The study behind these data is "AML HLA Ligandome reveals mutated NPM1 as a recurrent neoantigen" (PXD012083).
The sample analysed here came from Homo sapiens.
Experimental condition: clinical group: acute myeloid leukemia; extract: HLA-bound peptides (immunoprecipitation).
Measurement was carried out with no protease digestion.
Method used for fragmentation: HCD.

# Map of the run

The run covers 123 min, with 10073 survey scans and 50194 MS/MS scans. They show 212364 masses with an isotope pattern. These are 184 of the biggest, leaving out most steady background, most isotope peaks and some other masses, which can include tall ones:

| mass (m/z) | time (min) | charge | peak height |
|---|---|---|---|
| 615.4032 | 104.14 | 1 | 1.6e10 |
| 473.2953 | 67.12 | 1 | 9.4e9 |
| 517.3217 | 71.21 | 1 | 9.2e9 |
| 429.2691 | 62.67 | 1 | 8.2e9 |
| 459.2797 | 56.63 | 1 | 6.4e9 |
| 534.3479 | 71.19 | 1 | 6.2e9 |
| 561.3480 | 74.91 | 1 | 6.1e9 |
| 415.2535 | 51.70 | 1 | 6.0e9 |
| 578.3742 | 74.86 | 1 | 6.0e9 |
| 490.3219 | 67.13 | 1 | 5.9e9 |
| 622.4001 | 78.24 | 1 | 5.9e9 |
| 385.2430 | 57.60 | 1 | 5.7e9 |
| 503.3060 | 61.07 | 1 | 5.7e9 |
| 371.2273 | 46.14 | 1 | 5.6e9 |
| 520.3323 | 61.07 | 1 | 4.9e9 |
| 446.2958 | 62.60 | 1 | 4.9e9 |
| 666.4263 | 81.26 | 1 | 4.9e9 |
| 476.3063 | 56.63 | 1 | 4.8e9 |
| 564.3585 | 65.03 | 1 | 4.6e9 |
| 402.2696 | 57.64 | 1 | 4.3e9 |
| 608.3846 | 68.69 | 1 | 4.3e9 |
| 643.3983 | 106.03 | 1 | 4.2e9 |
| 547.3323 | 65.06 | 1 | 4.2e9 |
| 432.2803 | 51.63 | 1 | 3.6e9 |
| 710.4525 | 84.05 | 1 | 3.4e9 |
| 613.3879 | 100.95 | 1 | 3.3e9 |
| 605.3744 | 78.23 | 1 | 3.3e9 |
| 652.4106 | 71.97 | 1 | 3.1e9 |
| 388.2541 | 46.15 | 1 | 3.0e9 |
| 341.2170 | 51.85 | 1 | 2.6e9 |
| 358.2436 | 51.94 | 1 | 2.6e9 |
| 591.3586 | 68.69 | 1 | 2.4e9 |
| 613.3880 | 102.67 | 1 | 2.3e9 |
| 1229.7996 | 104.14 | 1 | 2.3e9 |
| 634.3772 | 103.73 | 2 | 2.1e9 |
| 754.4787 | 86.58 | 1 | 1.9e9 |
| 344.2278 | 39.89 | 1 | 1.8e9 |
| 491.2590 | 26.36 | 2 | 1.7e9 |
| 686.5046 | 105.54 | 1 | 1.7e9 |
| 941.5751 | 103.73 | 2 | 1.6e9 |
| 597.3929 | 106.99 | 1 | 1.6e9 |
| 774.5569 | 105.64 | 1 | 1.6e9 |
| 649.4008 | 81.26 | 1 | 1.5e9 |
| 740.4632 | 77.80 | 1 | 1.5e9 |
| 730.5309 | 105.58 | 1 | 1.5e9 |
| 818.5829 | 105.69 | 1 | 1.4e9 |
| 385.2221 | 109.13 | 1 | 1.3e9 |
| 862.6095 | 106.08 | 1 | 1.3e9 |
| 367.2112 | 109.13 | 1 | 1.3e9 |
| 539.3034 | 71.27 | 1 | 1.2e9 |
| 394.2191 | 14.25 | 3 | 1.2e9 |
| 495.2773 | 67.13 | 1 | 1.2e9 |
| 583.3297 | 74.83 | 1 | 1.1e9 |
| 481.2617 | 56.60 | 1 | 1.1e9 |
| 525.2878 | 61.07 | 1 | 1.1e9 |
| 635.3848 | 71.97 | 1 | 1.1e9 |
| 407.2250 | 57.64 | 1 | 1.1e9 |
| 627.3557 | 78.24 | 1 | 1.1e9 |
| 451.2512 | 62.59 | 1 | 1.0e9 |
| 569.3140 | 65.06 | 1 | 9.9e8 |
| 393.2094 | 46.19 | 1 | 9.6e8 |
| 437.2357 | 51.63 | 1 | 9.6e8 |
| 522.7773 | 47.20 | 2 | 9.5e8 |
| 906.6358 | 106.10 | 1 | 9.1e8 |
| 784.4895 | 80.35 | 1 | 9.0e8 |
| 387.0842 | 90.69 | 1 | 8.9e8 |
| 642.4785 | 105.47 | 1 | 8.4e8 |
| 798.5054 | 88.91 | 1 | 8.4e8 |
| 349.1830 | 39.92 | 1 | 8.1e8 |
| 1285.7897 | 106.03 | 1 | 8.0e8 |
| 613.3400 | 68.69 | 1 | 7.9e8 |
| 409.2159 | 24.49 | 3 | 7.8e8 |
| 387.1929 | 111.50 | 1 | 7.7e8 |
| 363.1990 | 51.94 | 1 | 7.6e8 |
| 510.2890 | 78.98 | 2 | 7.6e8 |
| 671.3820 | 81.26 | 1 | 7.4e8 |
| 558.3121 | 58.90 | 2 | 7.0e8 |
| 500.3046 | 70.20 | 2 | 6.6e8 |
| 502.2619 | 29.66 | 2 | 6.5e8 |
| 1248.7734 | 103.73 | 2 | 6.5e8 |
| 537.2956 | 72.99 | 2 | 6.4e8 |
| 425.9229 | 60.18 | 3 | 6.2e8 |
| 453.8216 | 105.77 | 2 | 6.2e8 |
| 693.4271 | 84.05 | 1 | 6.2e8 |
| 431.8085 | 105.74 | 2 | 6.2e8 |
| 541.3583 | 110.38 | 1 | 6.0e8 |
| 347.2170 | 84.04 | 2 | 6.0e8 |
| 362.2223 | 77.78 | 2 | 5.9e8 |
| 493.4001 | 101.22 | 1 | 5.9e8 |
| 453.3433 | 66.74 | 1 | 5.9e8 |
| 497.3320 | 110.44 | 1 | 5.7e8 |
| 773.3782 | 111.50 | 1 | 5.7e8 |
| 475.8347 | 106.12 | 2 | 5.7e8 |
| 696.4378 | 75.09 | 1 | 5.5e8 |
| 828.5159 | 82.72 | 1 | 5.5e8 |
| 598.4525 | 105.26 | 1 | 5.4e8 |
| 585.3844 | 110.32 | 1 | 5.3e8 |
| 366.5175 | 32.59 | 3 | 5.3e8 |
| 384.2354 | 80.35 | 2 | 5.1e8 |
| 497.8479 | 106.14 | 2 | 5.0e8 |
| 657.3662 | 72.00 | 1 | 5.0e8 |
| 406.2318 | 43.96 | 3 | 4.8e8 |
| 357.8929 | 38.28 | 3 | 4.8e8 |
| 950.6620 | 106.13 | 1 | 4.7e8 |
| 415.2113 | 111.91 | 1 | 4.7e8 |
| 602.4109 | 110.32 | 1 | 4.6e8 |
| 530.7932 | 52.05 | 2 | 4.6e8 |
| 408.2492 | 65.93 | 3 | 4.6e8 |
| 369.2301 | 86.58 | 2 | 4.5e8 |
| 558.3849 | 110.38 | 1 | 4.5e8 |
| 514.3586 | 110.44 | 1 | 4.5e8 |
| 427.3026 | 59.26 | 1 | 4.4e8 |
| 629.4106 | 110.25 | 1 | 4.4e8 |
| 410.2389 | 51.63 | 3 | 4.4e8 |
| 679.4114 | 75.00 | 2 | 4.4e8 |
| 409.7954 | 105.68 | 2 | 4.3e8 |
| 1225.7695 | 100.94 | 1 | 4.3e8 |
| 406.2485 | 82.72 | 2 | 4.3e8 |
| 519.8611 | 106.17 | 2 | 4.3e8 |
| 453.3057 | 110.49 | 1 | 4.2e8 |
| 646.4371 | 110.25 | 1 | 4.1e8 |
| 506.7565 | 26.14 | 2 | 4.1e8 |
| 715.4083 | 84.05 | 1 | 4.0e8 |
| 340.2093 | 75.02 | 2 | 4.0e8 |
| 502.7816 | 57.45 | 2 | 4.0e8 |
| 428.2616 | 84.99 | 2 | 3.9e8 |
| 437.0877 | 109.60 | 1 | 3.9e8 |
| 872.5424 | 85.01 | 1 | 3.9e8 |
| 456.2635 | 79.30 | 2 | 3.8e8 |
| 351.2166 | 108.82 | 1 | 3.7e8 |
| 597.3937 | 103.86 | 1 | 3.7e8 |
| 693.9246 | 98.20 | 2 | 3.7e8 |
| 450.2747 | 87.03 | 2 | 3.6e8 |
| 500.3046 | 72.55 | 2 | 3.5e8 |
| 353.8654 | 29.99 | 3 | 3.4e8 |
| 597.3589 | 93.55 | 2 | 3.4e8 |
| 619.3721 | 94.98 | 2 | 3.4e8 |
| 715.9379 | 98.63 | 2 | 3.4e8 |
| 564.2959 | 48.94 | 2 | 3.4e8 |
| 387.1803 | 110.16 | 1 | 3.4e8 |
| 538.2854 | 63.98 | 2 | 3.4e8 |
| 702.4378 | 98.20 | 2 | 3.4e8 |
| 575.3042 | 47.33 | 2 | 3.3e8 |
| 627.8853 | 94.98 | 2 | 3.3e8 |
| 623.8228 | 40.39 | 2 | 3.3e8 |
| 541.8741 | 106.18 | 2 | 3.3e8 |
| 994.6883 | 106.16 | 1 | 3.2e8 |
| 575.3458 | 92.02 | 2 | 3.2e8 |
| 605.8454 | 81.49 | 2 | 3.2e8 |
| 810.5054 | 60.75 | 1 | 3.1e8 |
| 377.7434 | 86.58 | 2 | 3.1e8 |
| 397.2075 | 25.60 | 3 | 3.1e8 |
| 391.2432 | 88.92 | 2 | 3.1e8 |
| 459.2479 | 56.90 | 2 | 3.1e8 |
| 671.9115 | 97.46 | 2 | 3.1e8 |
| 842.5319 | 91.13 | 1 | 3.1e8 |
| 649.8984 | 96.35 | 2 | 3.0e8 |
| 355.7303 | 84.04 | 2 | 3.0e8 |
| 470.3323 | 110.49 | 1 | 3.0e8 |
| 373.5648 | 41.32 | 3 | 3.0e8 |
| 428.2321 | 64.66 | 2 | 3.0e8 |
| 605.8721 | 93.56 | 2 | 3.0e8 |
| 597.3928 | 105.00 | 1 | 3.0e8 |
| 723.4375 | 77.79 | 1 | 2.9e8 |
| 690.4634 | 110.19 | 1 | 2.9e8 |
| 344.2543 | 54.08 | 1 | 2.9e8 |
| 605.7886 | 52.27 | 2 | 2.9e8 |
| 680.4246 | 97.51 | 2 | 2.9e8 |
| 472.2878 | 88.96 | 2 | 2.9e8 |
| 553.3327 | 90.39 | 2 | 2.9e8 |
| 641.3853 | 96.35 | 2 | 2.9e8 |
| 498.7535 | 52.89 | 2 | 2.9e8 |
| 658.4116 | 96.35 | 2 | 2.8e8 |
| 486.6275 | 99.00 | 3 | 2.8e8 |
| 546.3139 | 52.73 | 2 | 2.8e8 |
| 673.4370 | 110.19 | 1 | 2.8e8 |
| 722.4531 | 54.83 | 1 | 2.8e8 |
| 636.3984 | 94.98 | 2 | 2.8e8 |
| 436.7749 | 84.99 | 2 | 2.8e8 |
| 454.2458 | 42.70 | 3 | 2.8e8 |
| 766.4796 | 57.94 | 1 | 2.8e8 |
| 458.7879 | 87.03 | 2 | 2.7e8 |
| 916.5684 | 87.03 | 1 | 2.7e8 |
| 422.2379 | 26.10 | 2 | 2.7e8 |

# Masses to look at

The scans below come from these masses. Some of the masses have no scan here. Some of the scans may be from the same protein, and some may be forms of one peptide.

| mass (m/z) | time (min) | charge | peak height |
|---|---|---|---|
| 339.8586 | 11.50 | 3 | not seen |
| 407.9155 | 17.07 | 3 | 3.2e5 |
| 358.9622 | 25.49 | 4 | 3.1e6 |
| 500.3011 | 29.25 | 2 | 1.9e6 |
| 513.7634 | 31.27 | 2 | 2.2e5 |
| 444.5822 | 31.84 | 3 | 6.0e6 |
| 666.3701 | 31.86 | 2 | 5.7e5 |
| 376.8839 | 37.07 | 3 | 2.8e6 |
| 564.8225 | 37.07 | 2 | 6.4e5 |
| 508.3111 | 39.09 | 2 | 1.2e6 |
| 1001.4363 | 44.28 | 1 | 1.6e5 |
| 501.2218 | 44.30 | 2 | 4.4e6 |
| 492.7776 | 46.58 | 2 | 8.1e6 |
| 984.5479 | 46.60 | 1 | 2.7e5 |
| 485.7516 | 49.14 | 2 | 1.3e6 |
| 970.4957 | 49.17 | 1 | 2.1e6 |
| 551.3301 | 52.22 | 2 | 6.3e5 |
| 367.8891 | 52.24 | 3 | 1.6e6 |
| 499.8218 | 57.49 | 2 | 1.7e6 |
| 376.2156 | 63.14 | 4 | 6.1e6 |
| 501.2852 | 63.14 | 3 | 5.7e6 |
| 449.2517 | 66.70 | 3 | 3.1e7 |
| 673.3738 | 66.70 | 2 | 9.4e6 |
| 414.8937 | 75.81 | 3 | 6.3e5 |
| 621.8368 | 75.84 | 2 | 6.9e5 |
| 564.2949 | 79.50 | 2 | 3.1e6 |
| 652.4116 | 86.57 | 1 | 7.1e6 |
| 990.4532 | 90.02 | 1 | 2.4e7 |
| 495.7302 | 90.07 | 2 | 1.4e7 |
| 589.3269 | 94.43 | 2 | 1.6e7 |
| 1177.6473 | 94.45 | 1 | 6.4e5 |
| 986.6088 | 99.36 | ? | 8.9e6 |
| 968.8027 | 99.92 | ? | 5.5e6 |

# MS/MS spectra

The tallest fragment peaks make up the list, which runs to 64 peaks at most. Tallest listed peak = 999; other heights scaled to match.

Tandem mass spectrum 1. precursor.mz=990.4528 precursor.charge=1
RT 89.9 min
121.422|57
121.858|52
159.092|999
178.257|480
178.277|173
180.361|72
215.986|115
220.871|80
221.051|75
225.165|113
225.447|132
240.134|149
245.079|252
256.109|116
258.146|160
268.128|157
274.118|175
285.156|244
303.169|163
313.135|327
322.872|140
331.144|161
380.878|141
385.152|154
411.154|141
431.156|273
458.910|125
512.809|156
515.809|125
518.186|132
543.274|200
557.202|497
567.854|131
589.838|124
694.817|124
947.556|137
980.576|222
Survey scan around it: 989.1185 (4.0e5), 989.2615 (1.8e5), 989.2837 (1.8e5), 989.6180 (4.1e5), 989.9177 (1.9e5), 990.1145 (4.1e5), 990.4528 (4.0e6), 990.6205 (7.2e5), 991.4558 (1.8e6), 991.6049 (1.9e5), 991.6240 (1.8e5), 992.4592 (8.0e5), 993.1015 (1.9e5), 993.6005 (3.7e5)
Labelled peaks:
- 159.09: immonium W
- 240.13: internal SGL-H2O
- 245.08: b2
- 258.15: internal SGL
- 285.16: y3-H2O
- 303.17: y3
- 431.16: b3
- 518.19: b4
- 543.27: y6-NH3
- 557.20: b5-H2O
Plausible peptides:
  DEWSGLNGL, near certain
From: Protein LYRIC (MTDH, Q86UE4)

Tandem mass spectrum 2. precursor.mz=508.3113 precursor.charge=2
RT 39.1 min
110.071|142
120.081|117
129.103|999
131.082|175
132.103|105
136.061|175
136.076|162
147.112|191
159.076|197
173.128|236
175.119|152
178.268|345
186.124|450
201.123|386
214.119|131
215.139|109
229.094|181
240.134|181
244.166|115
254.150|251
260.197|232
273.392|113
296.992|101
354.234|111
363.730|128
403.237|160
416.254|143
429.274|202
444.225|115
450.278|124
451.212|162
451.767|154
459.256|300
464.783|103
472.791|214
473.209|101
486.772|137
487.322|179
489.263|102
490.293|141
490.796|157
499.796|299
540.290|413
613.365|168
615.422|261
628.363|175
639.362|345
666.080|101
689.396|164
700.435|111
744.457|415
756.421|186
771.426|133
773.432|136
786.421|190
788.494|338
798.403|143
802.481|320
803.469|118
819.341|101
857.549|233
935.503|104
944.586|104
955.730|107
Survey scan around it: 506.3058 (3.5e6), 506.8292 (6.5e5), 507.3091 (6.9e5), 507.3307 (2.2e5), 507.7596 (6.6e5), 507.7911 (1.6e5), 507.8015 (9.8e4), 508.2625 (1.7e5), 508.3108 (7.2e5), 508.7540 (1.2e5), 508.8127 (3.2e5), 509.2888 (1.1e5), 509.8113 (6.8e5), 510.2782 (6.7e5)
Labelled peaks:
- 131.08: a2
- 132.10: y1
- 159.08: b2
- 244.17: y4++
- 254.15: b3-H2O
- 260.20: y2
- 363.73: y6-H2O++
- 429.27: y7++
- 472.79: y8++
- 487.32: y4
- 499.80: parent-NH3++
- 615.42: y5
- 628.36: b6
- 744.46: y6
- 756.42: b7
- 857.55: y7
- 944.59: y8
Plausible peptides:
  ASLEKVQKL, near certain
From: Phosphatidylinositol 4-kinase alpha (PI4KA, P42356)

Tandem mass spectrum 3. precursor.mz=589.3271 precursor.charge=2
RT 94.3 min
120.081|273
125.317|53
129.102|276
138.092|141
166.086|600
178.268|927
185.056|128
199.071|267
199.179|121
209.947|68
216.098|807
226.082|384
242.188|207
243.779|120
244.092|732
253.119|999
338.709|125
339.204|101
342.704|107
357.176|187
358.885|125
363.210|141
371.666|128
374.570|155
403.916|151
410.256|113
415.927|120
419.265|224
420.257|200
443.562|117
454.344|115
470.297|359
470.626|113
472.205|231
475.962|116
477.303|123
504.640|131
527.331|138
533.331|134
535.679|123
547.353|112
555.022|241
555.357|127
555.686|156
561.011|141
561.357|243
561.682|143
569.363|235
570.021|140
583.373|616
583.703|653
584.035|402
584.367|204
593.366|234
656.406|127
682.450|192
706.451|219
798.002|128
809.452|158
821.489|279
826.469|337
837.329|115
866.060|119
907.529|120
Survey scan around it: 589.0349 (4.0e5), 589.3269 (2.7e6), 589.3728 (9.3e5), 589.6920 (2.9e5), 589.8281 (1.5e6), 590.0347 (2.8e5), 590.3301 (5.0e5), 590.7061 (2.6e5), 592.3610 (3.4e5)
Labelled peaks:
- 120.08: immonium F
- 166.09: y1
- 216.10: a2
- 226.08: b2-H2O
- 244.09: b2
- 253.12: y2
- 357.18: b3
- 470.30: internal LDLK
- 472.21: b4
- 593.37: y5
- 706.45: y6
- 826.47: b7
- 907.53: b8-H2O
Plausible peptides:
  NELDLKLVSF, near certain
From: Golgi SNAP receptor complex member 1 (GOSR1, O95249)

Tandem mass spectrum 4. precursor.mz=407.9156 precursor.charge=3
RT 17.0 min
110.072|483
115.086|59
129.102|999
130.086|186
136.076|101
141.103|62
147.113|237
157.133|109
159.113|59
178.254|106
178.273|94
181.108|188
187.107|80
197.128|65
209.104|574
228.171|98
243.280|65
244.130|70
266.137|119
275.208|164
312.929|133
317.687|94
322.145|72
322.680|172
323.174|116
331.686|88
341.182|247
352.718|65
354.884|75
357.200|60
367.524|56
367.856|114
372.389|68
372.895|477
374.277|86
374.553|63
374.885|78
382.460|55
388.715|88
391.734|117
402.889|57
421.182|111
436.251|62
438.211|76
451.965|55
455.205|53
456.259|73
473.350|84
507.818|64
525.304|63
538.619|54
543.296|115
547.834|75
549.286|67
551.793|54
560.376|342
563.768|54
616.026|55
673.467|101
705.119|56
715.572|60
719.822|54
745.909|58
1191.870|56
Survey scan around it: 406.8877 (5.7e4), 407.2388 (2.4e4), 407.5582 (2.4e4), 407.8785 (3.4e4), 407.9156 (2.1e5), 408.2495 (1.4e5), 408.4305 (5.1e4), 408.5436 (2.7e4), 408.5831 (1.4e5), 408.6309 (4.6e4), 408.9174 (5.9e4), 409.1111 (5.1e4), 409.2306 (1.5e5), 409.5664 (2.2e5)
Labelled peaks:
- 110.07: immonium H
- 129.10: y1-H2O
- 130.09: y1-NH3
- 147.11: y1
- 181.11: a2
- 209.10: b2
- 266.14: b5-H2O++
- 275.21: y2
- 322.68: b6-H2O++
- 323.17: b6-NH3++
- 331.69: b6++
- 341.18: internal PDK
- 374.28: y3
- 421.18: b4
- 473.35: y4
- 549.29: b5
- 560.38: y5
- 673.47: y6
Plausible peptides:
  HAPDKLSVVKK, near certain
From: Beta-parvin (PARVB, Q9HBI1)

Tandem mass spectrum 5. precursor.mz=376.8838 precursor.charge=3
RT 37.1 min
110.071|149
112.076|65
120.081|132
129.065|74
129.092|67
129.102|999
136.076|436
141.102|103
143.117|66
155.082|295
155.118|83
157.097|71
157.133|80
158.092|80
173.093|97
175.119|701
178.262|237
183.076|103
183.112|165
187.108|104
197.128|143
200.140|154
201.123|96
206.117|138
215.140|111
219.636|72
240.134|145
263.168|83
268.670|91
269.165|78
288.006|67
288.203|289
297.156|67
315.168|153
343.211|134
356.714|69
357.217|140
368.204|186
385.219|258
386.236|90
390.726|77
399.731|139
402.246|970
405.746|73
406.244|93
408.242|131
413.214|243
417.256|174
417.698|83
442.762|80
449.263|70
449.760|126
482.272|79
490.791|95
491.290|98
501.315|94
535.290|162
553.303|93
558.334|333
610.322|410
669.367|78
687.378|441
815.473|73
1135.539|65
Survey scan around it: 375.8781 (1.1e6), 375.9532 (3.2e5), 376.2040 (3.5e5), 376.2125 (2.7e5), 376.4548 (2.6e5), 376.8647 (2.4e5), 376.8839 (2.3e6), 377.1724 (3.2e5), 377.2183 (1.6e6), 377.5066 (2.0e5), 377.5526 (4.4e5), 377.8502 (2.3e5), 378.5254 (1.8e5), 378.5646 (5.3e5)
Labelled peaks:
- 129.10: internal GV-CO
- 157.10: internal GV
- 158.09: y1-NH3
- 173.09: a2
- 175.12: y1
- 183.08: b2-H2O
- 288.20: y2
- 297.16: internal KEG-H2O
- 315.17: internal KEG
- 385.22: y3-NH3
- 399.73: y7-NH3++
- 402.25: y3
- 408.24: y7++
- 501.32: y4
- 553.30: b5-H2O
- 558.33: y5
- 610.32: b6-H2O
- 669.37: y6-H2O
- 687.38: y6
- 815.47: y7
Plausible peptides:
  EAIKEGVNIR, near certain
From: Nuclear pore complex protein Nup133 (NUP133, Q8WUM0)

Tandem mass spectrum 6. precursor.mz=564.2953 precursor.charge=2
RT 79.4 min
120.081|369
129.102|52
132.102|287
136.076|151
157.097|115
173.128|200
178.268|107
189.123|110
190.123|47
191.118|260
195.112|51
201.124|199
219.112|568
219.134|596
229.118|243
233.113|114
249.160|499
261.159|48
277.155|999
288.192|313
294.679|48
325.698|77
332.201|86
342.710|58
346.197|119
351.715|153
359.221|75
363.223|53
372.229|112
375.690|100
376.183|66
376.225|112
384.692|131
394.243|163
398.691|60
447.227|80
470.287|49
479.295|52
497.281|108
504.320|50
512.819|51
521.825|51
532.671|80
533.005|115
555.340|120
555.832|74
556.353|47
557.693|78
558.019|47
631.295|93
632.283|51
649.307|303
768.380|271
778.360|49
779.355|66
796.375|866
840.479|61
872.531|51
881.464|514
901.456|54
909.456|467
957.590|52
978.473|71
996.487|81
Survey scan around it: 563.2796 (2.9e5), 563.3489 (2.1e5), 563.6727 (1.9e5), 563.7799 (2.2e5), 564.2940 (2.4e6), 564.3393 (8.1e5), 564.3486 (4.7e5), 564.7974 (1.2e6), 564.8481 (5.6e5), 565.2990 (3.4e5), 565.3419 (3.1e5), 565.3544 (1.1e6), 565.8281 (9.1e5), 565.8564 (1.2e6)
Labelled peaks:
- 120.08: immonium F
- 132.10: y1
- 136.08: immonium Y
- 201.12: y2-H2O
- 219.13: y2
- 398.69: b6++
- 631.30: b5-H2O
- 632.28: b5-NH3
- 649.31: b5
- 768.38: a6
- 778.36: b6-H2O
- 779.36: b6-NH3
- 796.38: b6
- 881.46: a7
- 909.46: b7
- 978.47: b8-H2O
- 996.49: b8
Plausible peptides:
  QRYNSFISL, near certain
From: cAMP-dependent protein kinase type I-beta regulatory subunit (PRKAR1B, P31321)

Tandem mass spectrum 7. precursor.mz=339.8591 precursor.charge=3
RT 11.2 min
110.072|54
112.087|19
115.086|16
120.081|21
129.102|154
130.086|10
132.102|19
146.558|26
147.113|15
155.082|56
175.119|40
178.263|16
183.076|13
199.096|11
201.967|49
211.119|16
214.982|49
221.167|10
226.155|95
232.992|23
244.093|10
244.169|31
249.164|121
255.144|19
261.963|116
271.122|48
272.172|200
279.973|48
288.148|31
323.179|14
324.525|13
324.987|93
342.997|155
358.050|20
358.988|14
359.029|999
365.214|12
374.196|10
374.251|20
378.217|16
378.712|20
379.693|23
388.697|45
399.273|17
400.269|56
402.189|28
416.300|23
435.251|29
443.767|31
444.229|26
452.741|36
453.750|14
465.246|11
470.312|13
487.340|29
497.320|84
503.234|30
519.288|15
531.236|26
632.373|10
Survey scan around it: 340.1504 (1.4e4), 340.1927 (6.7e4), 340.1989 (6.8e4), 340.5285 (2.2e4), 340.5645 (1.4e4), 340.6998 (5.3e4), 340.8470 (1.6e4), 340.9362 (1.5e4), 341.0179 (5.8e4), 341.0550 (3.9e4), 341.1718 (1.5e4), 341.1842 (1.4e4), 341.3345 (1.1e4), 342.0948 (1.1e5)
Labelled peaks:
- 112.09: immonium R-NH3
- 132.10: y1
- 244.17: y4++
- 271.12: b2-NH3
- 288.15: b2
- 374.20: a3
- 379.69: b6++
- 399.27: y3-NH3
- 402.19: b3
- 416.30: y3
- 435.25: y7-NH3++
- 443.77: y7++
- 470.31: y4-NH3
- 487.34: y4
- 531.24: b4
Plausible peptides:
  MRNEARKL, very likely
From: Pre-mRNA-splicing factor SYF2 (SYF2, O95926)

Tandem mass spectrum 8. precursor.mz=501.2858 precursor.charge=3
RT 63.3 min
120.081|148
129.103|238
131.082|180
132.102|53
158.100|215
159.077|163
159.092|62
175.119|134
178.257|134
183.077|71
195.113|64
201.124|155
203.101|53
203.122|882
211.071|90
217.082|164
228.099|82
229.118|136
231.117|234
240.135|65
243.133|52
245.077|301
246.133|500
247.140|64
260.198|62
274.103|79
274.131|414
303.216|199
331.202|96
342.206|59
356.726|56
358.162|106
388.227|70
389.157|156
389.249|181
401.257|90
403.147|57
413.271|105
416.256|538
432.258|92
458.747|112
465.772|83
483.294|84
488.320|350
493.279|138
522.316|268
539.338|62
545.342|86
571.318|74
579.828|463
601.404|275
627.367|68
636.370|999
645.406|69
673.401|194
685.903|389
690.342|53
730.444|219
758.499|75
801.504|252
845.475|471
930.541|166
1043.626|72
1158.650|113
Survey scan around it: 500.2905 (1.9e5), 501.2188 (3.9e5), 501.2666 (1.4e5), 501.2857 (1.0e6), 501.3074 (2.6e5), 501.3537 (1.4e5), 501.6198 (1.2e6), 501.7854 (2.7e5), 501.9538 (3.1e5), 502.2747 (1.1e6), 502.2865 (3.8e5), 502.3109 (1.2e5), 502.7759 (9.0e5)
Labelled peaks:
- 175.12: y1
- 201.12: internal ID-CO
- 203.12: a2
- 229.12: internal ID
- 231.12: b2
- 243.13: internal LE
- 303.22: y2
- 342.21: internal IDL
- 358.16: internal DLE
- 401.26: y6++
- 432.26: y3
- 465.77: y7++
- 522.32: y8++
- 545.34: y4
- 571.32: y9-NH3++
- 579.83: y9++
- 627.37: y10-H2O++
- 636.37: y10++
- 673.40: y5
- 685.90: y11++
- 801.50: y6
- 930.54: y7
- 1043.63: y8
- 1158.65: y9
Plausible peptides:
  MVIDLEKQIEKR, near certain
From: Pre-mRNA-splicing factor SYF2 (SYF2, O95926)

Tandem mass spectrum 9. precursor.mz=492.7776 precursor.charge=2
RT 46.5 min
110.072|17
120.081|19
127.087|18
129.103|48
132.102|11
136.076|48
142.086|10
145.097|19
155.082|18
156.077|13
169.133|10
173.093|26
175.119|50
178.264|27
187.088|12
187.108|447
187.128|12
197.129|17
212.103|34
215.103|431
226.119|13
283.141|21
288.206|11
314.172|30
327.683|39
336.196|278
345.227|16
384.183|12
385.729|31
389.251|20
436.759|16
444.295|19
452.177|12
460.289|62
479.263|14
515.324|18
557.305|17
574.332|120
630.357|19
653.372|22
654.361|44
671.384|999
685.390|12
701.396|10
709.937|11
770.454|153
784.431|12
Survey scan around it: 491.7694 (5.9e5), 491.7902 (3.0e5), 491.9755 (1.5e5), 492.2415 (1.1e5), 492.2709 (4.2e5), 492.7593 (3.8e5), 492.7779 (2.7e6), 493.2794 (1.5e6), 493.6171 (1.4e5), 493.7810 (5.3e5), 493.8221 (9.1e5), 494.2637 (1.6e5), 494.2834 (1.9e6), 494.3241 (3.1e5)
Labelled peaks:
- 145.10: internal AT-CO
- 155.08: internal AT-H2O
- 169.13: internal VP-CO
- 173.09: internal AT
- 175.12: y1
- 187.11: a2
- 197.13: internal VP
- 212.10: internal PN
- 215.10: b2
- 283.14: internal PNA
- 288.21: y2
- 314.17: b3
- 327.68: y6-NH3++
- 336.20: y6++
- 385.73: y7++
- 389.25: y3
- 460.29: y4
- 557.31: y5-NH3
- 574.33: y5
- 653.37: y6-H2O
- 654.36: y6-NH3
- 671.38: y6
- 770.45: y7
Plausible peptides:
  DVVPNATIR, near certain
From: Phosphatidylinositol 4-kinase alpha (PI4KA, P42356) (or a close relative)

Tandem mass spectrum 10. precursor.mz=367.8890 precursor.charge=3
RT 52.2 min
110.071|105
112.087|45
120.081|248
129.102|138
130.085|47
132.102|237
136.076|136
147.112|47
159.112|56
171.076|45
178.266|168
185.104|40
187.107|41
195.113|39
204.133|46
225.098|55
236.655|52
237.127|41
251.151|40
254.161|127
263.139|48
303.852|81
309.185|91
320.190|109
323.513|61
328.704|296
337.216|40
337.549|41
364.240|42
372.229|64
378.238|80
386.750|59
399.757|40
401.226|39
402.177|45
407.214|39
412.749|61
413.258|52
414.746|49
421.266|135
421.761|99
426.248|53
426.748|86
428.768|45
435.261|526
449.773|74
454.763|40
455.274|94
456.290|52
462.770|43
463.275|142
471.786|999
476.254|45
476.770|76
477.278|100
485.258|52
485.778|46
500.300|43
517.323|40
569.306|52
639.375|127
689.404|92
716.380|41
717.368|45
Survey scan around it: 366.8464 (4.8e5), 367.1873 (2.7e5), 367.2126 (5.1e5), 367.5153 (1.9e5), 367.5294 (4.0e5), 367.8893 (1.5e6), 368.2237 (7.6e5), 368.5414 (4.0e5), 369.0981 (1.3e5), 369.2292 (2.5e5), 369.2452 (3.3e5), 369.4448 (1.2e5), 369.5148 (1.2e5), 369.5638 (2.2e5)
Labelled peaks:
- 112.09: immonium R-NH3
- 120.08: immonium F
- 132.10: y1
- 254.16: b2
- 320.19: b5-NH3++
- 328.70: b5++
- 378.24: b6++
- 401.23: b3
- 426.75: b7-NH3++
- 435.26: b7++
- 485.78: b8++
- 500.30: b4
- 639.38: b5-NH3
Plausible peptides:
  PRFVRVNTL, near certain
From: 28S rRNA (cytosine-C(5))-methyltransferase (NSUN5, Q96P11)

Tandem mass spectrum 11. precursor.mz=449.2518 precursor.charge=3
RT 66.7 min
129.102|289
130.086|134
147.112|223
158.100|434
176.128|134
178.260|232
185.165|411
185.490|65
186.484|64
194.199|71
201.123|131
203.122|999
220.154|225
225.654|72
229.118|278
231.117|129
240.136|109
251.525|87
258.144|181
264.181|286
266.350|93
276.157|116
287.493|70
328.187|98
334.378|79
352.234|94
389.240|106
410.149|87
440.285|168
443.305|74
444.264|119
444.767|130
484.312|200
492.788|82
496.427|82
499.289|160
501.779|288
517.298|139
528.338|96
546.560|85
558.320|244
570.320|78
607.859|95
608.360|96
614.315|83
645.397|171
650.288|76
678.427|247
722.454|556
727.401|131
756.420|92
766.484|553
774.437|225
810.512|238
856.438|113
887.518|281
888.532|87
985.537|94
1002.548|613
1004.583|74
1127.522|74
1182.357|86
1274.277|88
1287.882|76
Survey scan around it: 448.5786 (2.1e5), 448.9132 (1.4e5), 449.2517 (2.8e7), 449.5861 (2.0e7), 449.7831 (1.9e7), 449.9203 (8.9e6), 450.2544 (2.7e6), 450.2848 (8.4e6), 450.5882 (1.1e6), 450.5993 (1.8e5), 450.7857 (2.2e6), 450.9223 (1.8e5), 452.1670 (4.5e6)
Against scan 8, this peptide measures about 156.10 Da lighter. Recurring here: scan 8's b2. Moved by the same mass: scan 8's y2 to 147.11 (y1 here), y3 to 276.16 (y2 here), y4 to 389.24 (y3 here), y5 to 517.30 (y4 here), y6 to 645.40 (y5 here).
Labelled peaks:
- 129.10: y1-H2O
- 130.09: y1-NH3
- 147.11: y1
- 203.12: a2
- 231.12: b2
- 258.14: y2-H2O
- 276.16: y2
- 328.19: internal VID
- 389.24: y3
- 444.26: y7++
- 444.77: y7++ isotope
- 499.29: y4-H2O
- 501.78: y8++
- 517.30: y4
- 558.32: y9++
- 607.86: y10++
- 608.36: y10++ isotope
- 645.40: y5
- 756.42: y6-H2O
- 774.44: y6
- 887.52: y7
- 1002.55: y8
Plausible peptides:
  MVIDLEKQIEK, near certain
From: Pre-mRNA-splicing factor SYF2 (SYF2, O95926)

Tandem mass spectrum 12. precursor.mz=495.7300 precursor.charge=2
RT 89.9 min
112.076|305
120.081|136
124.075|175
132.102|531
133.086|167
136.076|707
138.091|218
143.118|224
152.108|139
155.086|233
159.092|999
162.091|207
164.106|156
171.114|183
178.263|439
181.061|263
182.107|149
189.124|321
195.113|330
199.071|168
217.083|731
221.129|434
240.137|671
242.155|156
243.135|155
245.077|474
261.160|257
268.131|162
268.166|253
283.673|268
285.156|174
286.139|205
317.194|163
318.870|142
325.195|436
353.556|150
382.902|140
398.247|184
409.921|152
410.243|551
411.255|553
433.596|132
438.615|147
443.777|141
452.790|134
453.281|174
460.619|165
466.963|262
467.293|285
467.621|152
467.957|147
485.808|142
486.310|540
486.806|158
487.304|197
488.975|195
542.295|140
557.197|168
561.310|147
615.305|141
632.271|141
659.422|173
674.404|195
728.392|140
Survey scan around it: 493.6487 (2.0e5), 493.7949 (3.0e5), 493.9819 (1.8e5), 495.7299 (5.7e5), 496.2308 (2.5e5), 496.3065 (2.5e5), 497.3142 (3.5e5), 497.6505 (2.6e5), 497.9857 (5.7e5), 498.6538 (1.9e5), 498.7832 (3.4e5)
Labelled peaks:
- 132.10: y1
- 159.09: immonium W
- 171.11: y2-H2O
- 189.12: y2
- 217.08: a2
- 245.08: b2
- 285.16: y3-H2O
- 286.14: y3-NH3
- 542.30: y6-H2O
- 557.20: b5-H2O
Plausible peptides:
  DEWSGLNGL, very likely
From: Protein LYRIC (MTDH, Q86UE4)

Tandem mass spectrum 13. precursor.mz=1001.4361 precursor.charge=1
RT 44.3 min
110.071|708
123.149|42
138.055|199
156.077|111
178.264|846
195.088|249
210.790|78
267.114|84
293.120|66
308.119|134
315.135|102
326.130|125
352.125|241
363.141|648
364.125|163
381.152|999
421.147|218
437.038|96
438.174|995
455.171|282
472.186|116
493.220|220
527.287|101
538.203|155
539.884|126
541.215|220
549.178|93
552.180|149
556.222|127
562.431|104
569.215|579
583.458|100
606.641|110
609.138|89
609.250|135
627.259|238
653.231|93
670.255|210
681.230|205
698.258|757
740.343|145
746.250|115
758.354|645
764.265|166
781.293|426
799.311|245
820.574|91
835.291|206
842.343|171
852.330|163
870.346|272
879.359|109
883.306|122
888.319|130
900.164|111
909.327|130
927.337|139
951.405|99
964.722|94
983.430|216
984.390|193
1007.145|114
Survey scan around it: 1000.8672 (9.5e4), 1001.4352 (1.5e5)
Labelled peaks:
- 110.07: immonium H
- 195.09: internal HG
- 326.13: internal HGM
- 381.15: b3
- 421.15: b4-NH3
- 438.17: b4
- 455.17: internal EHGM
- 569.22: b5
- 681.23: b6-NH3
- 698.26: b6
- 740.34: y7-H2O
- 758.35: y7
- 781.29: b7-H2O
- 799.31: b7
- 842.34: a8
- 852.33: b8-H2O
- 870.35: b8
- 983.43: parent-H2O
Plausible peptides:
  NEHGMETAL, near certain
From: Phosphatidylinositol 4-kinase alpha (PI4KA, P42356)

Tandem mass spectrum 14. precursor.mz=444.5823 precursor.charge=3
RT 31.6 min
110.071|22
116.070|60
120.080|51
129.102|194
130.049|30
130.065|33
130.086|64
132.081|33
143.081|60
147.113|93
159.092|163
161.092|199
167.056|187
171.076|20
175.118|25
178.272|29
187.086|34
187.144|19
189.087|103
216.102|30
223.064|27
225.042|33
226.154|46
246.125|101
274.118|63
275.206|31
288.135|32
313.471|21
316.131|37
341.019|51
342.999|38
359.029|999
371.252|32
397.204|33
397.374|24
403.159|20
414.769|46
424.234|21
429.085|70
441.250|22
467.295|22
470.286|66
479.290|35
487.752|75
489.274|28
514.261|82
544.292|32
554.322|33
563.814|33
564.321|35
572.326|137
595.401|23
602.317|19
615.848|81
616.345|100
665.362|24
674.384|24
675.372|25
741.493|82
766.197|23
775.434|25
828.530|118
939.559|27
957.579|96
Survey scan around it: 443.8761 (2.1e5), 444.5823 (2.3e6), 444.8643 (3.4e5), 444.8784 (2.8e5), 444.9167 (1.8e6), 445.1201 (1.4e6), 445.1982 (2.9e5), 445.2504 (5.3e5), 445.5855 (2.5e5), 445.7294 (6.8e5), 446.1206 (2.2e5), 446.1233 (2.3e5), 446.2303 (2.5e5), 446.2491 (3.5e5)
Labelled peaks:
- 129.10: y1-H2O
- 130.09: y1-NH3
- 147.11: y1
- 159.09: immonium W
- 161.09: a2
- 171.08: b2-H2O
- 189.09: b2
- 275.21: y2
- 371.25: y6++
- 403.16: internal SWE
- 414.77: y7++
- 467.30: internal PKQI
- 470.29: y8-H2O++
- 479.29: y8++
- 563.81: y9-NH3++
- 564.32: y9-NH3++ isotope
- 572.33: y9++
- 615.85: y10++
- 616.35: y10++ isotope
- 741.49: y6
- 828.53: y7
- 939.56: y8-H2O
- 957.58: y8
Plausible peptides:
  TSWESPKQIKK, near certain
From: Protein LYRIC (MTDH, Q86UE4)

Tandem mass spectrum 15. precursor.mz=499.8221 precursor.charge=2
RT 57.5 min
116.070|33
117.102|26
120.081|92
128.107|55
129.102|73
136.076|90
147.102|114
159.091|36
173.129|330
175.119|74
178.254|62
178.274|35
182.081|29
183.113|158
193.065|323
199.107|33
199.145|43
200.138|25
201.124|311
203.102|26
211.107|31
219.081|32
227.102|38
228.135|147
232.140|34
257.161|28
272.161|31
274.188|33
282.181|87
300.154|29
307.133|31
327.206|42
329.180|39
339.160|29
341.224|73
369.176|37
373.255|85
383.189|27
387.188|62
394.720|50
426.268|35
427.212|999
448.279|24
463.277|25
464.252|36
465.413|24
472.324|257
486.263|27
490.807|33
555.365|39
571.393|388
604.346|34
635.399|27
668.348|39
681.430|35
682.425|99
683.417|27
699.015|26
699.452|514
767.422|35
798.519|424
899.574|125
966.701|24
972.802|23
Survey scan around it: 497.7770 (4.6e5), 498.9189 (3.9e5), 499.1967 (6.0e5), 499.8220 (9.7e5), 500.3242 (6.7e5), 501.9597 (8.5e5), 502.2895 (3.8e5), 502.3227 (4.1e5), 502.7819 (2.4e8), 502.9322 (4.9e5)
Labelled peaks:
- 173.13: a2
- 175.12: y1
- 183.11: b2-H2O
- 199.15: internal VV
- 200.14: internal VQ-CO
- 201.12: b2
- 228.14: internal VQ
- 257.16: y2-NH3
- 274.19: y2
- 282.18: b3-H2O
- 327.21: internal VQV
- 329.18: internal TVQ
- 373.26: y3
- 426.27: internal VQVV
- 472.32: y4
- 571.39: y5
- 682.43: y6-NH3
- 699.45: y6
- 798.52: y7
- 899.57: y8
Plausible peptides:
  VTVQVVVVR, near certain
From: Beta-parvin (PARVB, Q9HBI1)

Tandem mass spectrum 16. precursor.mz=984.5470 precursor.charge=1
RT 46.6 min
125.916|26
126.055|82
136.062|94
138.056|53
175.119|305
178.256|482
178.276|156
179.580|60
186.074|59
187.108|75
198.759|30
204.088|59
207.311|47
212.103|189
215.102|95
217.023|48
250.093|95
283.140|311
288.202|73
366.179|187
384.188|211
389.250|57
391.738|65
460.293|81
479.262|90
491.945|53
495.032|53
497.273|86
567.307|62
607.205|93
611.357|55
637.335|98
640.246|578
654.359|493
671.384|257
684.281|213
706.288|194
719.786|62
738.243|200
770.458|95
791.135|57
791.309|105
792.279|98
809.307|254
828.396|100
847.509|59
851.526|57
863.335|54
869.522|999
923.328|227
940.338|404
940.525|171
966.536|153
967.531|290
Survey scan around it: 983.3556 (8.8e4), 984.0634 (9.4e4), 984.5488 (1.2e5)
Same neutral mass as scan 9, in a different charge state and at about the same time. Recurring here: that scan's b2, y1, y2, y3, y4, y6 and y7.
Labelled peaks:
- 175.12: y1
- 187.11: a2
- 215.10: b2
- 283.14: internal PNA
- 288.20: y2
- 384.19: internal PNAT
- 389.25: y3
- 460.29: y4
- 497.27: internal PNATI
- 654.36: y6-NH3
- 671.38: y6
- 770.46: y7
- 851.53: y8-H2O
- 869.52: y8
- 966.54: parent-H2O
- 967.53: parent-NH3
Plausible peptides:
  DVVPNATIR, near certain
From: Phosphatidylinositol 4-kinase alpha (PI4KA, P42356) (or a close relative)

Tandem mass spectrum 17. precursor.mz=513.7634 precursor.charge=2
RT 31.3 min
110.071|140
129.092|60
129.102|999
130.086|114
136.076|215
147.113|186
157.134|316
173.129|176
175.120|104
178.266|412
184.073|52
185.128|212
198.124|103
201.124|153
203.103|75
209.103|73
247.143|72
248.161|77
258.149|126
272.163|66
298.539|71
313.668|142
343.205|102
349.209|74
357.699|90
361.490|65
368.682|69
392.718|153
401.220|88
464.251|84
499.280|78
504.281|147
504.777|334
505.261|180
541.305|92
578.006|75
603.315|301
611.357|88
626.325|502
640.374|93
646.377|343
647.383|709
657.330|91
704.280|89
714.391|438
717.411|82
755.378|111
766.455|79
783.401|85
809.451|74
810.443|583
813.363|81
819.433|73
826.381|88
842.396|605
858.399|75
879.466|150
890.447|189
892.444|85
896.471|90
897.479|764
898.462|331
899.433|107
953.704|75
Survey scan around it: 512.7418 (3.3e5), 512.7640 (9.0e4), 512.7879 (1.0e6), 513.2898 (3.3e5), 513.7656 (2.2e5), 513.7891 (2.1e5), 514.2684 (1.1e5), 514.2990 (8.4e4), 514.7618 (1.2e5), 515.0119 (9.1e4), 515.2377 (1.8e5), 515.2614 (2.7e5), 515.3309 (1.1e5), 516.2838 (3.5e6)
Labelled peaks:
- 157.13: a2
- 175.12: y1
- 185.13: b2
- 272.16: b3
- 313.67: y5++
- 401.22: y3
- 505.26: parent-NH3++
- 626.33: b6
- 755.38: y6
- 842.40: y7
Plausible peptides:
  ALSEPQPER, likely
From: Serrate RNA effector molecule homolog (SRRT, Q9BXP5), if the peptide is right

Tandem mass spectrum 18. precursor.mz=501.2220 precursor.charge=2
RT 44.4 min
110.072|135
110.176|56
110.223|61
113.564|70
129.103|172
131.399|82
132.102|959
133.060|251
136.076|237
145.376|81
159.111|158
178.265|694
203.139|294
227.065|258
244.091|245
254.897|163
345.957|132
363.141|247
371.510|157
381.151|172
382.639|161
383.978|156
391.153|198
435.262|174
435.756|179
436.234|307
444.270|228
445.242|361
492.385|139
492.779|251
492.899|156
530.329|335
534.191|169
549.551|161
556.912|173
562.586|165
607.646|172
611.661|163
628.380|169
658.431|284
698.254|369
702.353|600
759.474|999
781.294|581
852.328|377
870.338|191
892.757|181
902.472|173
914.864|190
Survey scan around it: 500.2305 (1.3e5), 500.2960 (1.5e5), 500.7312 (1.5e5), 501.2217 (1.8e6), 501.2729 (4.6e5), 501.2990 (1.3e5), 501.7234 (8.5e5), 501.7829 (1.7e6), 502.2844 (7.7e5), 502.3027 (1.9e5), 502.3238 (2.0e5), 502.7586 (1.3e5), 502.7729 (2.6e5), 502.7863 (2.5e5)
Same neutral mass as scan 13, at another charge and at about the same time. The peaks in common include that scan's b3, b6 and b8.
Labelled peaks:
- 110.07: immonium H
- 132.10: y1
- 203.14: y2
- 227.07: b2-NH3
- 244.09: b2
- 363.14: b3-H2O
- 381.15: b3
- 391.15: b7-H2O++
- 698.25: b6
- 781.29: b7-H2O
- 852.33: b8-H2O
- 870.34: b8
Plausible peptides:
  NEHGMETAL, near certain
From: Phosphatidylinositol 4-kinase alpha (PI4KA, P42356)

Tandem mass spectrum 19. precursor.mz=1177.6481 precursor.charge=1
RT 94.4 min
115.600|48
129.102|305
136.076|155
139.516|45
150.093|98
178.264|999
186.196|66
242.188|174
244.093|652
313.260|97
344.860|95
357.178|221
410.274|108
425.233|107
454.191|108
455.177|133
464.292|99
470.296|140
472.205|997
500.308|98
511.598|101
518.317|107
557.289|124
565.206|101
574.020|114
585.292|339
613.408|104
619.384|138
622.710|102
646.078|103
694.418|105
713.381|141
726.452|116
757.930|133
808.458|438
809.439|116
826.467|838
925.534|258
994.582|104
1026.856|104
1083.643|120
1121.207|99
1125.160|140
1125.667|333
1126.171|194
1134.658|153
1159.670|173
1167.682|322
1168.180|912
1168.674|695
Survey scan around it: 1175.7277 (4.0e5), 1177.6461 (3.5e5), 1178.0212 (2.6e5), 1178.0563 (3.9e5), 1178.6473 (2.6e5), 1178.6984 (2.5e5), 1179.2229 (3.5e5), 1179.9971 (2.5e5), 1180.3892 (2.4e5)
The same neutral mass as scan 3, in a different charge state and at about the same time. Recurring here: scan 3's b2, b3, b4 and b7.
Labelled peaks:
- 244.09: b2
- 357.18: b3
- 470.30: internal LDLK
- 472.21: b4
- 557.29: a5
- 585.29: b5
- 713.38: b6
- 808.46: b7-H2O
- 809.44: b7-NH3
- 826.47: b7
- 925.53: b8
Plausible peptides:
  NELDLKLVSF, near certain
From: Golgi SNAP receptor complex member 1 (GOSR1, O95249)

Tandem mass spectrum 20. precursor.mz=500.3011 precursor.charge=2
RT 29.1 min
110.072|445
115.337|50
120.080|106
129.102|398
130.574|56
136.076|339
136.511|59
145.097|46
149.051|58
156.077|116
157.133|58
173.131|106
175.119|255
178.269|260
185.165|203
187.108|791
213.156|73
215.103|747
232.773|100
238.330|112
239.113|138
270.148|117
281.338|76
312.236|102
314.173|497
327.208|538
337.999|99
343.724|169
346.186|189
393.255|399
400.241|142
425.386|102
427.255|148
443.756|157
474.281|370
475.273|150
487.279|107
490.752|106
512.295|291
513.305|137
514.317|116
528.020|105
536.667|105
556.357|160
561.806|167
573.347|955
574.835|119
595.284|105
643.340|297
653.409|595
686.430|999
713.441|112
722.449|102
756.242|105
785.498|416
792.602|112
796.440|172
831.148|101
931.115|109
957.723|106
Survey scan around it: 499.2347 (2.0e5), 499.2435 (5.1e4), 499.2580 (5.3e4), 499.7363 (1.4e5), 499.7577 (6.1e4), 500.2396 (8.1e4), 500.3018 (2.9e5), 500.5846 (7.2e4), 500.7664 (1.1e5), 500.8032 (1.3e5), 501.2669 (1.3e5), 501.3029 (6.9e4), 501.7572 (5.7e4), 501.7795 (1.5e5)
Labelled peaks:
- 175.12: y1
- 187.11: a2
- 215.10: b2
- 314.17: b3
- 343.72: y6++
- 346.19: y3
- 393.26: y7++
- 427.26: b4
- 474.28: y4
- 573.35: y5
- 686.43: y6
- 785.50: y7
Plausible peptides:
  DVVIVKNGR, near certain
From: SPRY domain-containing protein 7 (SPRYD7, Q5W111)

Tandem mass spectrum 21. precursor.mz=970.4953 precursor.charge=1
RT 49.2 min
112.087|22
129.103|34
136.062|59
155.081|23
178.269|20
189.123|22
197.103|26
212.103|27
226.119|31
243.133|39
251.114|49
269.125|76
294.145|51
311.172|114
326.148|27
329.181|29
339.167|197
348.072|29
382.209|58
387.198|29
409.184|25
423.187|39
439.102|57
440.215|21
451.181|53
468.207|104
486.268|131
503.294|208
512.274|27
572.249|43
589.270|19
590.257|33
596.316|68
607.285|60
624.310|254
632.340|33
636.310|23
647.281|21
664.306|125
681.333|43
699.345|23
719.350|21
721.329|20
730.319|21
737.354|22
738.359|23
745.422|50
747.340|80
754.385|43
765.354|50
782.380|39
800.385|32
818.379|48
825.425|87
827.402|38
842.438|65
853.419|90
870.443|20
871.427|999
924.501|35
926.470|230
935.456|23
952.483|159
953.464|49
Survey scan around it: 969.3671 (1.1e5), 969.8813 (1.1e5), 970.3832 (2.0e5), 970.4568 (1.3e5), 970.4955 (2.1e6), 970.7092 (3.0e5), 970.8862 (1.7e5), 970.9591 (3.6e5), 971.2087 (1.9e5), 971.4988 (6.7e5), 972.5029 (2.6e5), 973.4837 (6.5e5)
Labelled peaks:
- 112.09: immonium R-NH3
- 189.12: y2
- 243.13: internal LE
- 311.17: a3
- 329.18: y4-H2O
- 339.17: b3
- 440.22: a4
- 451.18: b4-NH3
- 468.21: b4
- 486.27: y5-NH3
- 503.29: y5
- 596.32: a5
- 607.29: b5-NH3
- 624.31: b5
- 632.34: y6
- 664.31: b6-NH3
- 681.33: b6
- 745.42: y7
- 754.39: a7
- 765.35: b7-NH3
- 782.38: b7
- 825.43: a8
- 842.44: y8-NH3
- 853.42: b8
- 952.48: parent-H2O
- 953.46: parent-NH3
Plausible peptides:
  [Gln->pyro-Glu]-QNLERGTAV, near certain
From: Pre-mRNA-splicing factor SYF2 (SYF2, O95926)

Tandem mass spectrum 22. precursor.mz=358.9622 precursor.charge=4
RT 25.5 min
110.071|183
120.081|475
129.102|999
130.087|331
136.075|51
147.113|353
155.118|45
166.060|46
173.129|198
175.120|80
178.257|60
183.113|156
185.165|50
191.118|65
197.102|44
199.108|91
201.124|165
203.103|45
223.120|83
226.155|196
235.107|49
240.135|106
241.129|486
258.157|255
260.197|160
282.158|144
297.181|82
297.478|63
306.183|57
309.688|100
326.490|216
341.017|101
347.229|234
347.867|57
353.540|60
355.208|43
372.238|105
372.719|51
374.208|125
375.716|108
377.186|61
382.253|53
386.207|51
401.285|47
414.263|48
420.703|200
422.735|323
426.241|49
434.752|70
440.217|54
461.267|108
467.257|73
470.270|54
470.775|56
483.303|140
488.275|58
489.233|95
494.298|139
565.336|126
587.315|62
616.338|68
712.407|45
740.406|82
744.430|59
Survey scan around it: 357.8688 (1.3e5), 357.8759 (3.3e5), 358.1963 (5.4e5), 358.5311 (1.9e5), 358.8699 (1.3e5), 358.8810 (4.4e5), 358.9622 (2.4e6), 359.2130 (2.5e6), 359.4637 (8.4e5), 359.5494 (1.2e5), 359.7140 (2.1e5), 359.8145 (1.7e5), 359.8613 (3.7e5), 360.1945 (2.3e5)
Labelled peaks:
- 120.08: immonium F
- 129.10: y1-H2O
- 130.09: y1-NH3
- 147.11: y1
- 173.13: internal SL-CO
- 183.11: internal SL-H2O
- 201.12: internal SL
- 226.16: internal PK
- 235.11: internal FS
- 241.13: b2-NH3
- 258.16: b2
- 260.20: y2
- 297.18: b5-H2O++
- 306.18: b5++
- 347.23: y3
- 355.21: b3
- 382.25: internal RPK
- 426.24: b7-NH3++
- 434.75: b7++
- 461.27: b8-H2O++
- 467.26: y8-NH3++
- 470.27: b8++
- 470.78: b8++ isotope
- 483.30: b4
- 494.30: y4
- 565.34: y5
- 587.32: b10++
- 712.41: a6
- 740.41: b6
Plausible peptides:
  TRPKQEKAFSLK, near certain
From: Protein LYRIC (MTDH, Q86UE4)

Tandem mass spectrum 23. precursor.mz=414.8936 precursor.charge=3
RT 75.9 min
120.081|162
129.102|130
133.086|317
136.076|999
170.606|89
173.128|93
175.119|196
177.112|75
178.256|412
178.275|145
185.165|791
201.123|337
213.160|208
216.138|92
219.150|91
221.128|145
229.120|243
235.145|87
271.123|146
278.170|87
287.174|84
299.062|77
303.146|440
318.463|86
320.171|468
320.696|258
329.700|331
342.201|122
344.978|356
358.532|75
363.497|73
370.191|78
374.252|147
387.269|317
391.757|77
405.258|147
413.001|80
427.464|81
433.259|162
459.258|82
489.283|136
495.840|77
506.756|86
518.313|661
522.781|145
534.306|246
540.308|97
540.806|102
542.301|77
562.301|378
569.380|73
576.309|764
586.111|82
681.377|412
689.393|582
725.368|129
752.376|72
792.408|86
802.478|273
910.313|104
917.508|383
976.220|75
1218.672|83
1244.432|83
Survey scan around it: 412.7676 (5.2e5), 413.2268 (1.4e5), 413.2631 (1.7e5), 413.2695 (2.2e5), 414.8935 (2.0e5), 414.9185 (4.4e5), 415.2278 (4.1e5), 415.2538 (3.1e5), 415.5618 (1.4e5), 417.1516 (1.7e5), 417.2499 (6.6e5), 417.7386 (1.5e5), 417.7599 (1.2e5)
Labelled peaks:
- 136.08: immonium Y
- 213.16: y2-H2O
- 303.15: b2-NH3
- 320.17: b2
- 387.27: y3
- 405.26: a3
- 433.26: b3
- 506.76: b7++
- 518.31: y4
- 534.31: a4
- 540.31: y8++
- 540.81: y8++ isotope
- 562.30: b4
- 681.38: y5
- 725.37: b5
- 792.41: y6-H2O
Plausible peptides:
  YRLEYMRVL, near certain
From: Phosphatidylinositol 4-kinase alpha (PI4KA, P42356)

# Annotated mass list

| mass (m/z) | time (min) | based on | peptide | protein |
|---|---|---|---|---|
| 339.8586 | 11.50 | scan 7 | MRNEARKL | SYF2 |
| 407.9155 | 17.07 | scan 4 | HAPDKLSVVKK | PARVB |
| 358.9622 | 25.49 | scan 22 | TRPKQEKAFSLK | MTDH |
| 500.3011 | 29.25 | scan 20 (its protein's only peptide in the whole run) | DVVIVKNGR | SPRYD7 (rests on one peptide) |
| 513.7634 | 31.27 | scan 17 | ALSEPQPER (uncertain) | SRRT, if the peptide is right |
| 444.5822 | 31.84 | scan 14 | TSWESPKQIKK | MTDH |
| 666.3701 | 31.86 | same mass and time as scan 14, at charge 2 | TSWESPKQIKK | MTDH |
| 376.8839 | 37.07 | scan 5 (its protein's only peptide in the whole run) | EAIKEGVNIR | NUP133 (rests on one peptide) |
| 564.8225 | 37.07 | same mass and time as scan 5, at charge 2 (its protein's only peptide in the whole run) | EAIKEGVNIR | NUP133 (rests on one peptide) |
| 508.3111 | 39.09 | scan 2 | ASLEKVQKL | PI4KA |
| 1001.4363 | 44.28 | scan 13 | NEHGMETAL | PI4KA |
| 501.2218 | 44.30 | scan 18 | NEHGMETAL | PI4KA |
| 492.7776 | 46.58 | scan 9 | DVVPNATIR | PI4KA (or a close relative) |
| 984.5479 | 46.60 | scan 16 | DVVPNATIR | PI4KA (or a close relative) |
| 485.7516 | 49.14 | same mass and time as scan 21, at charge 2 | [Gln->pyro-Glu]-QNLERGTAV | SYF2 |
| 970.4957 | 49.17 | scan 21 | [Gln->pyro-Glu]-QNLERGTAV | SYF2 |
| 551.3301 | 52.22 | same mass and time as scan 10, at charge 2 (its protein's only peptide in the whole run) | PRFVRVNTL | NSUN5 (rests on one peptide) |
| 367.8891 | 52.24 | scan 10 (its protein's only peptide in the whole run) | PRFVRVNTL | NSUN5 (rests on one peptide) |
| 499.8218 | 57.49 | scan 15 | VTVQVVVVR | PARVB |
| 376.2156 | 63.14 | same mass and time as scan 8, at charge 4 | MVIDLEKQIEKR | SYF2 |
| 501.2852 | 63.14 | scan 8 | MVIDLEKQIEKR | SYF2 |
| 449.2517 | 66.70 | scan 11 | MVIDLEKQIEK | SYF2 |
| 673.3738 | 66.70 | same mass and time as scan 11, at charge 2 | MVIDLEKQIEK | SYF2 |
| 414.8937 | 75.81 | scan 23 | YRLEYMRVL | PI4KA |
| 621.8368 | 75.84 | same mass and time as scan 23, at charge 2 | YRLEYMRVL | PI4KA |
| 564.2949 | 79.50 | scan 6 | QRYNSFISL | PRKAR1B |
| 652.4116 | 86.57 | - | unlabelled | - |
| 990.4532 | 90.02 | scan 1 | DEWSGLNGL | MTDH |
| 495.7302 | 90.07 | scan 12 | DEWSGLNGL | MTDH |
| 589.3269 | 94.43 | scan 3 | NELDLKLVSF | GOSR1 |
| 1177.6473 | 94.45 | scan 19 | NELDLKLVSF | GOSR1 |
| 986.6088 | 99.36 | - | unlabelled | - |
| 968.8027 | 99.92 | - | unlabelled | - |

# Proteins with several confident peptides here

- Scans 1, 12, 14 and 22: 3 peptides of Protein LYRIC (MTDH, Q86UE4). These scans cover residues 377-385, 480-491 and 564-574 of its 582 residues.
- Scans 2, 9, 13, 16, 18 and 23: 4 peptides of Phosphatidylinositol 4-kinase alpha (PI4KA, P42356). These scans cover residues 48-56, 897-905, 1223-1231 and 1363-1371 of its 2102 residues. 1 of the peptides could also come from a close relative.
- Scans 4 and 15: 2 peptides of Beta-parvin (PARVB, Q9HBI1). These scans cover residues 203-211 and 248-258 of its 364 residues.
- Scans 7, 8, 11 and 21: 4 peptides of Pre-mRNA-splicing factor SYF2 (SYF2, O95926). These scans cover residues 43-50, 182-193 and 235-243 of its 243 residues.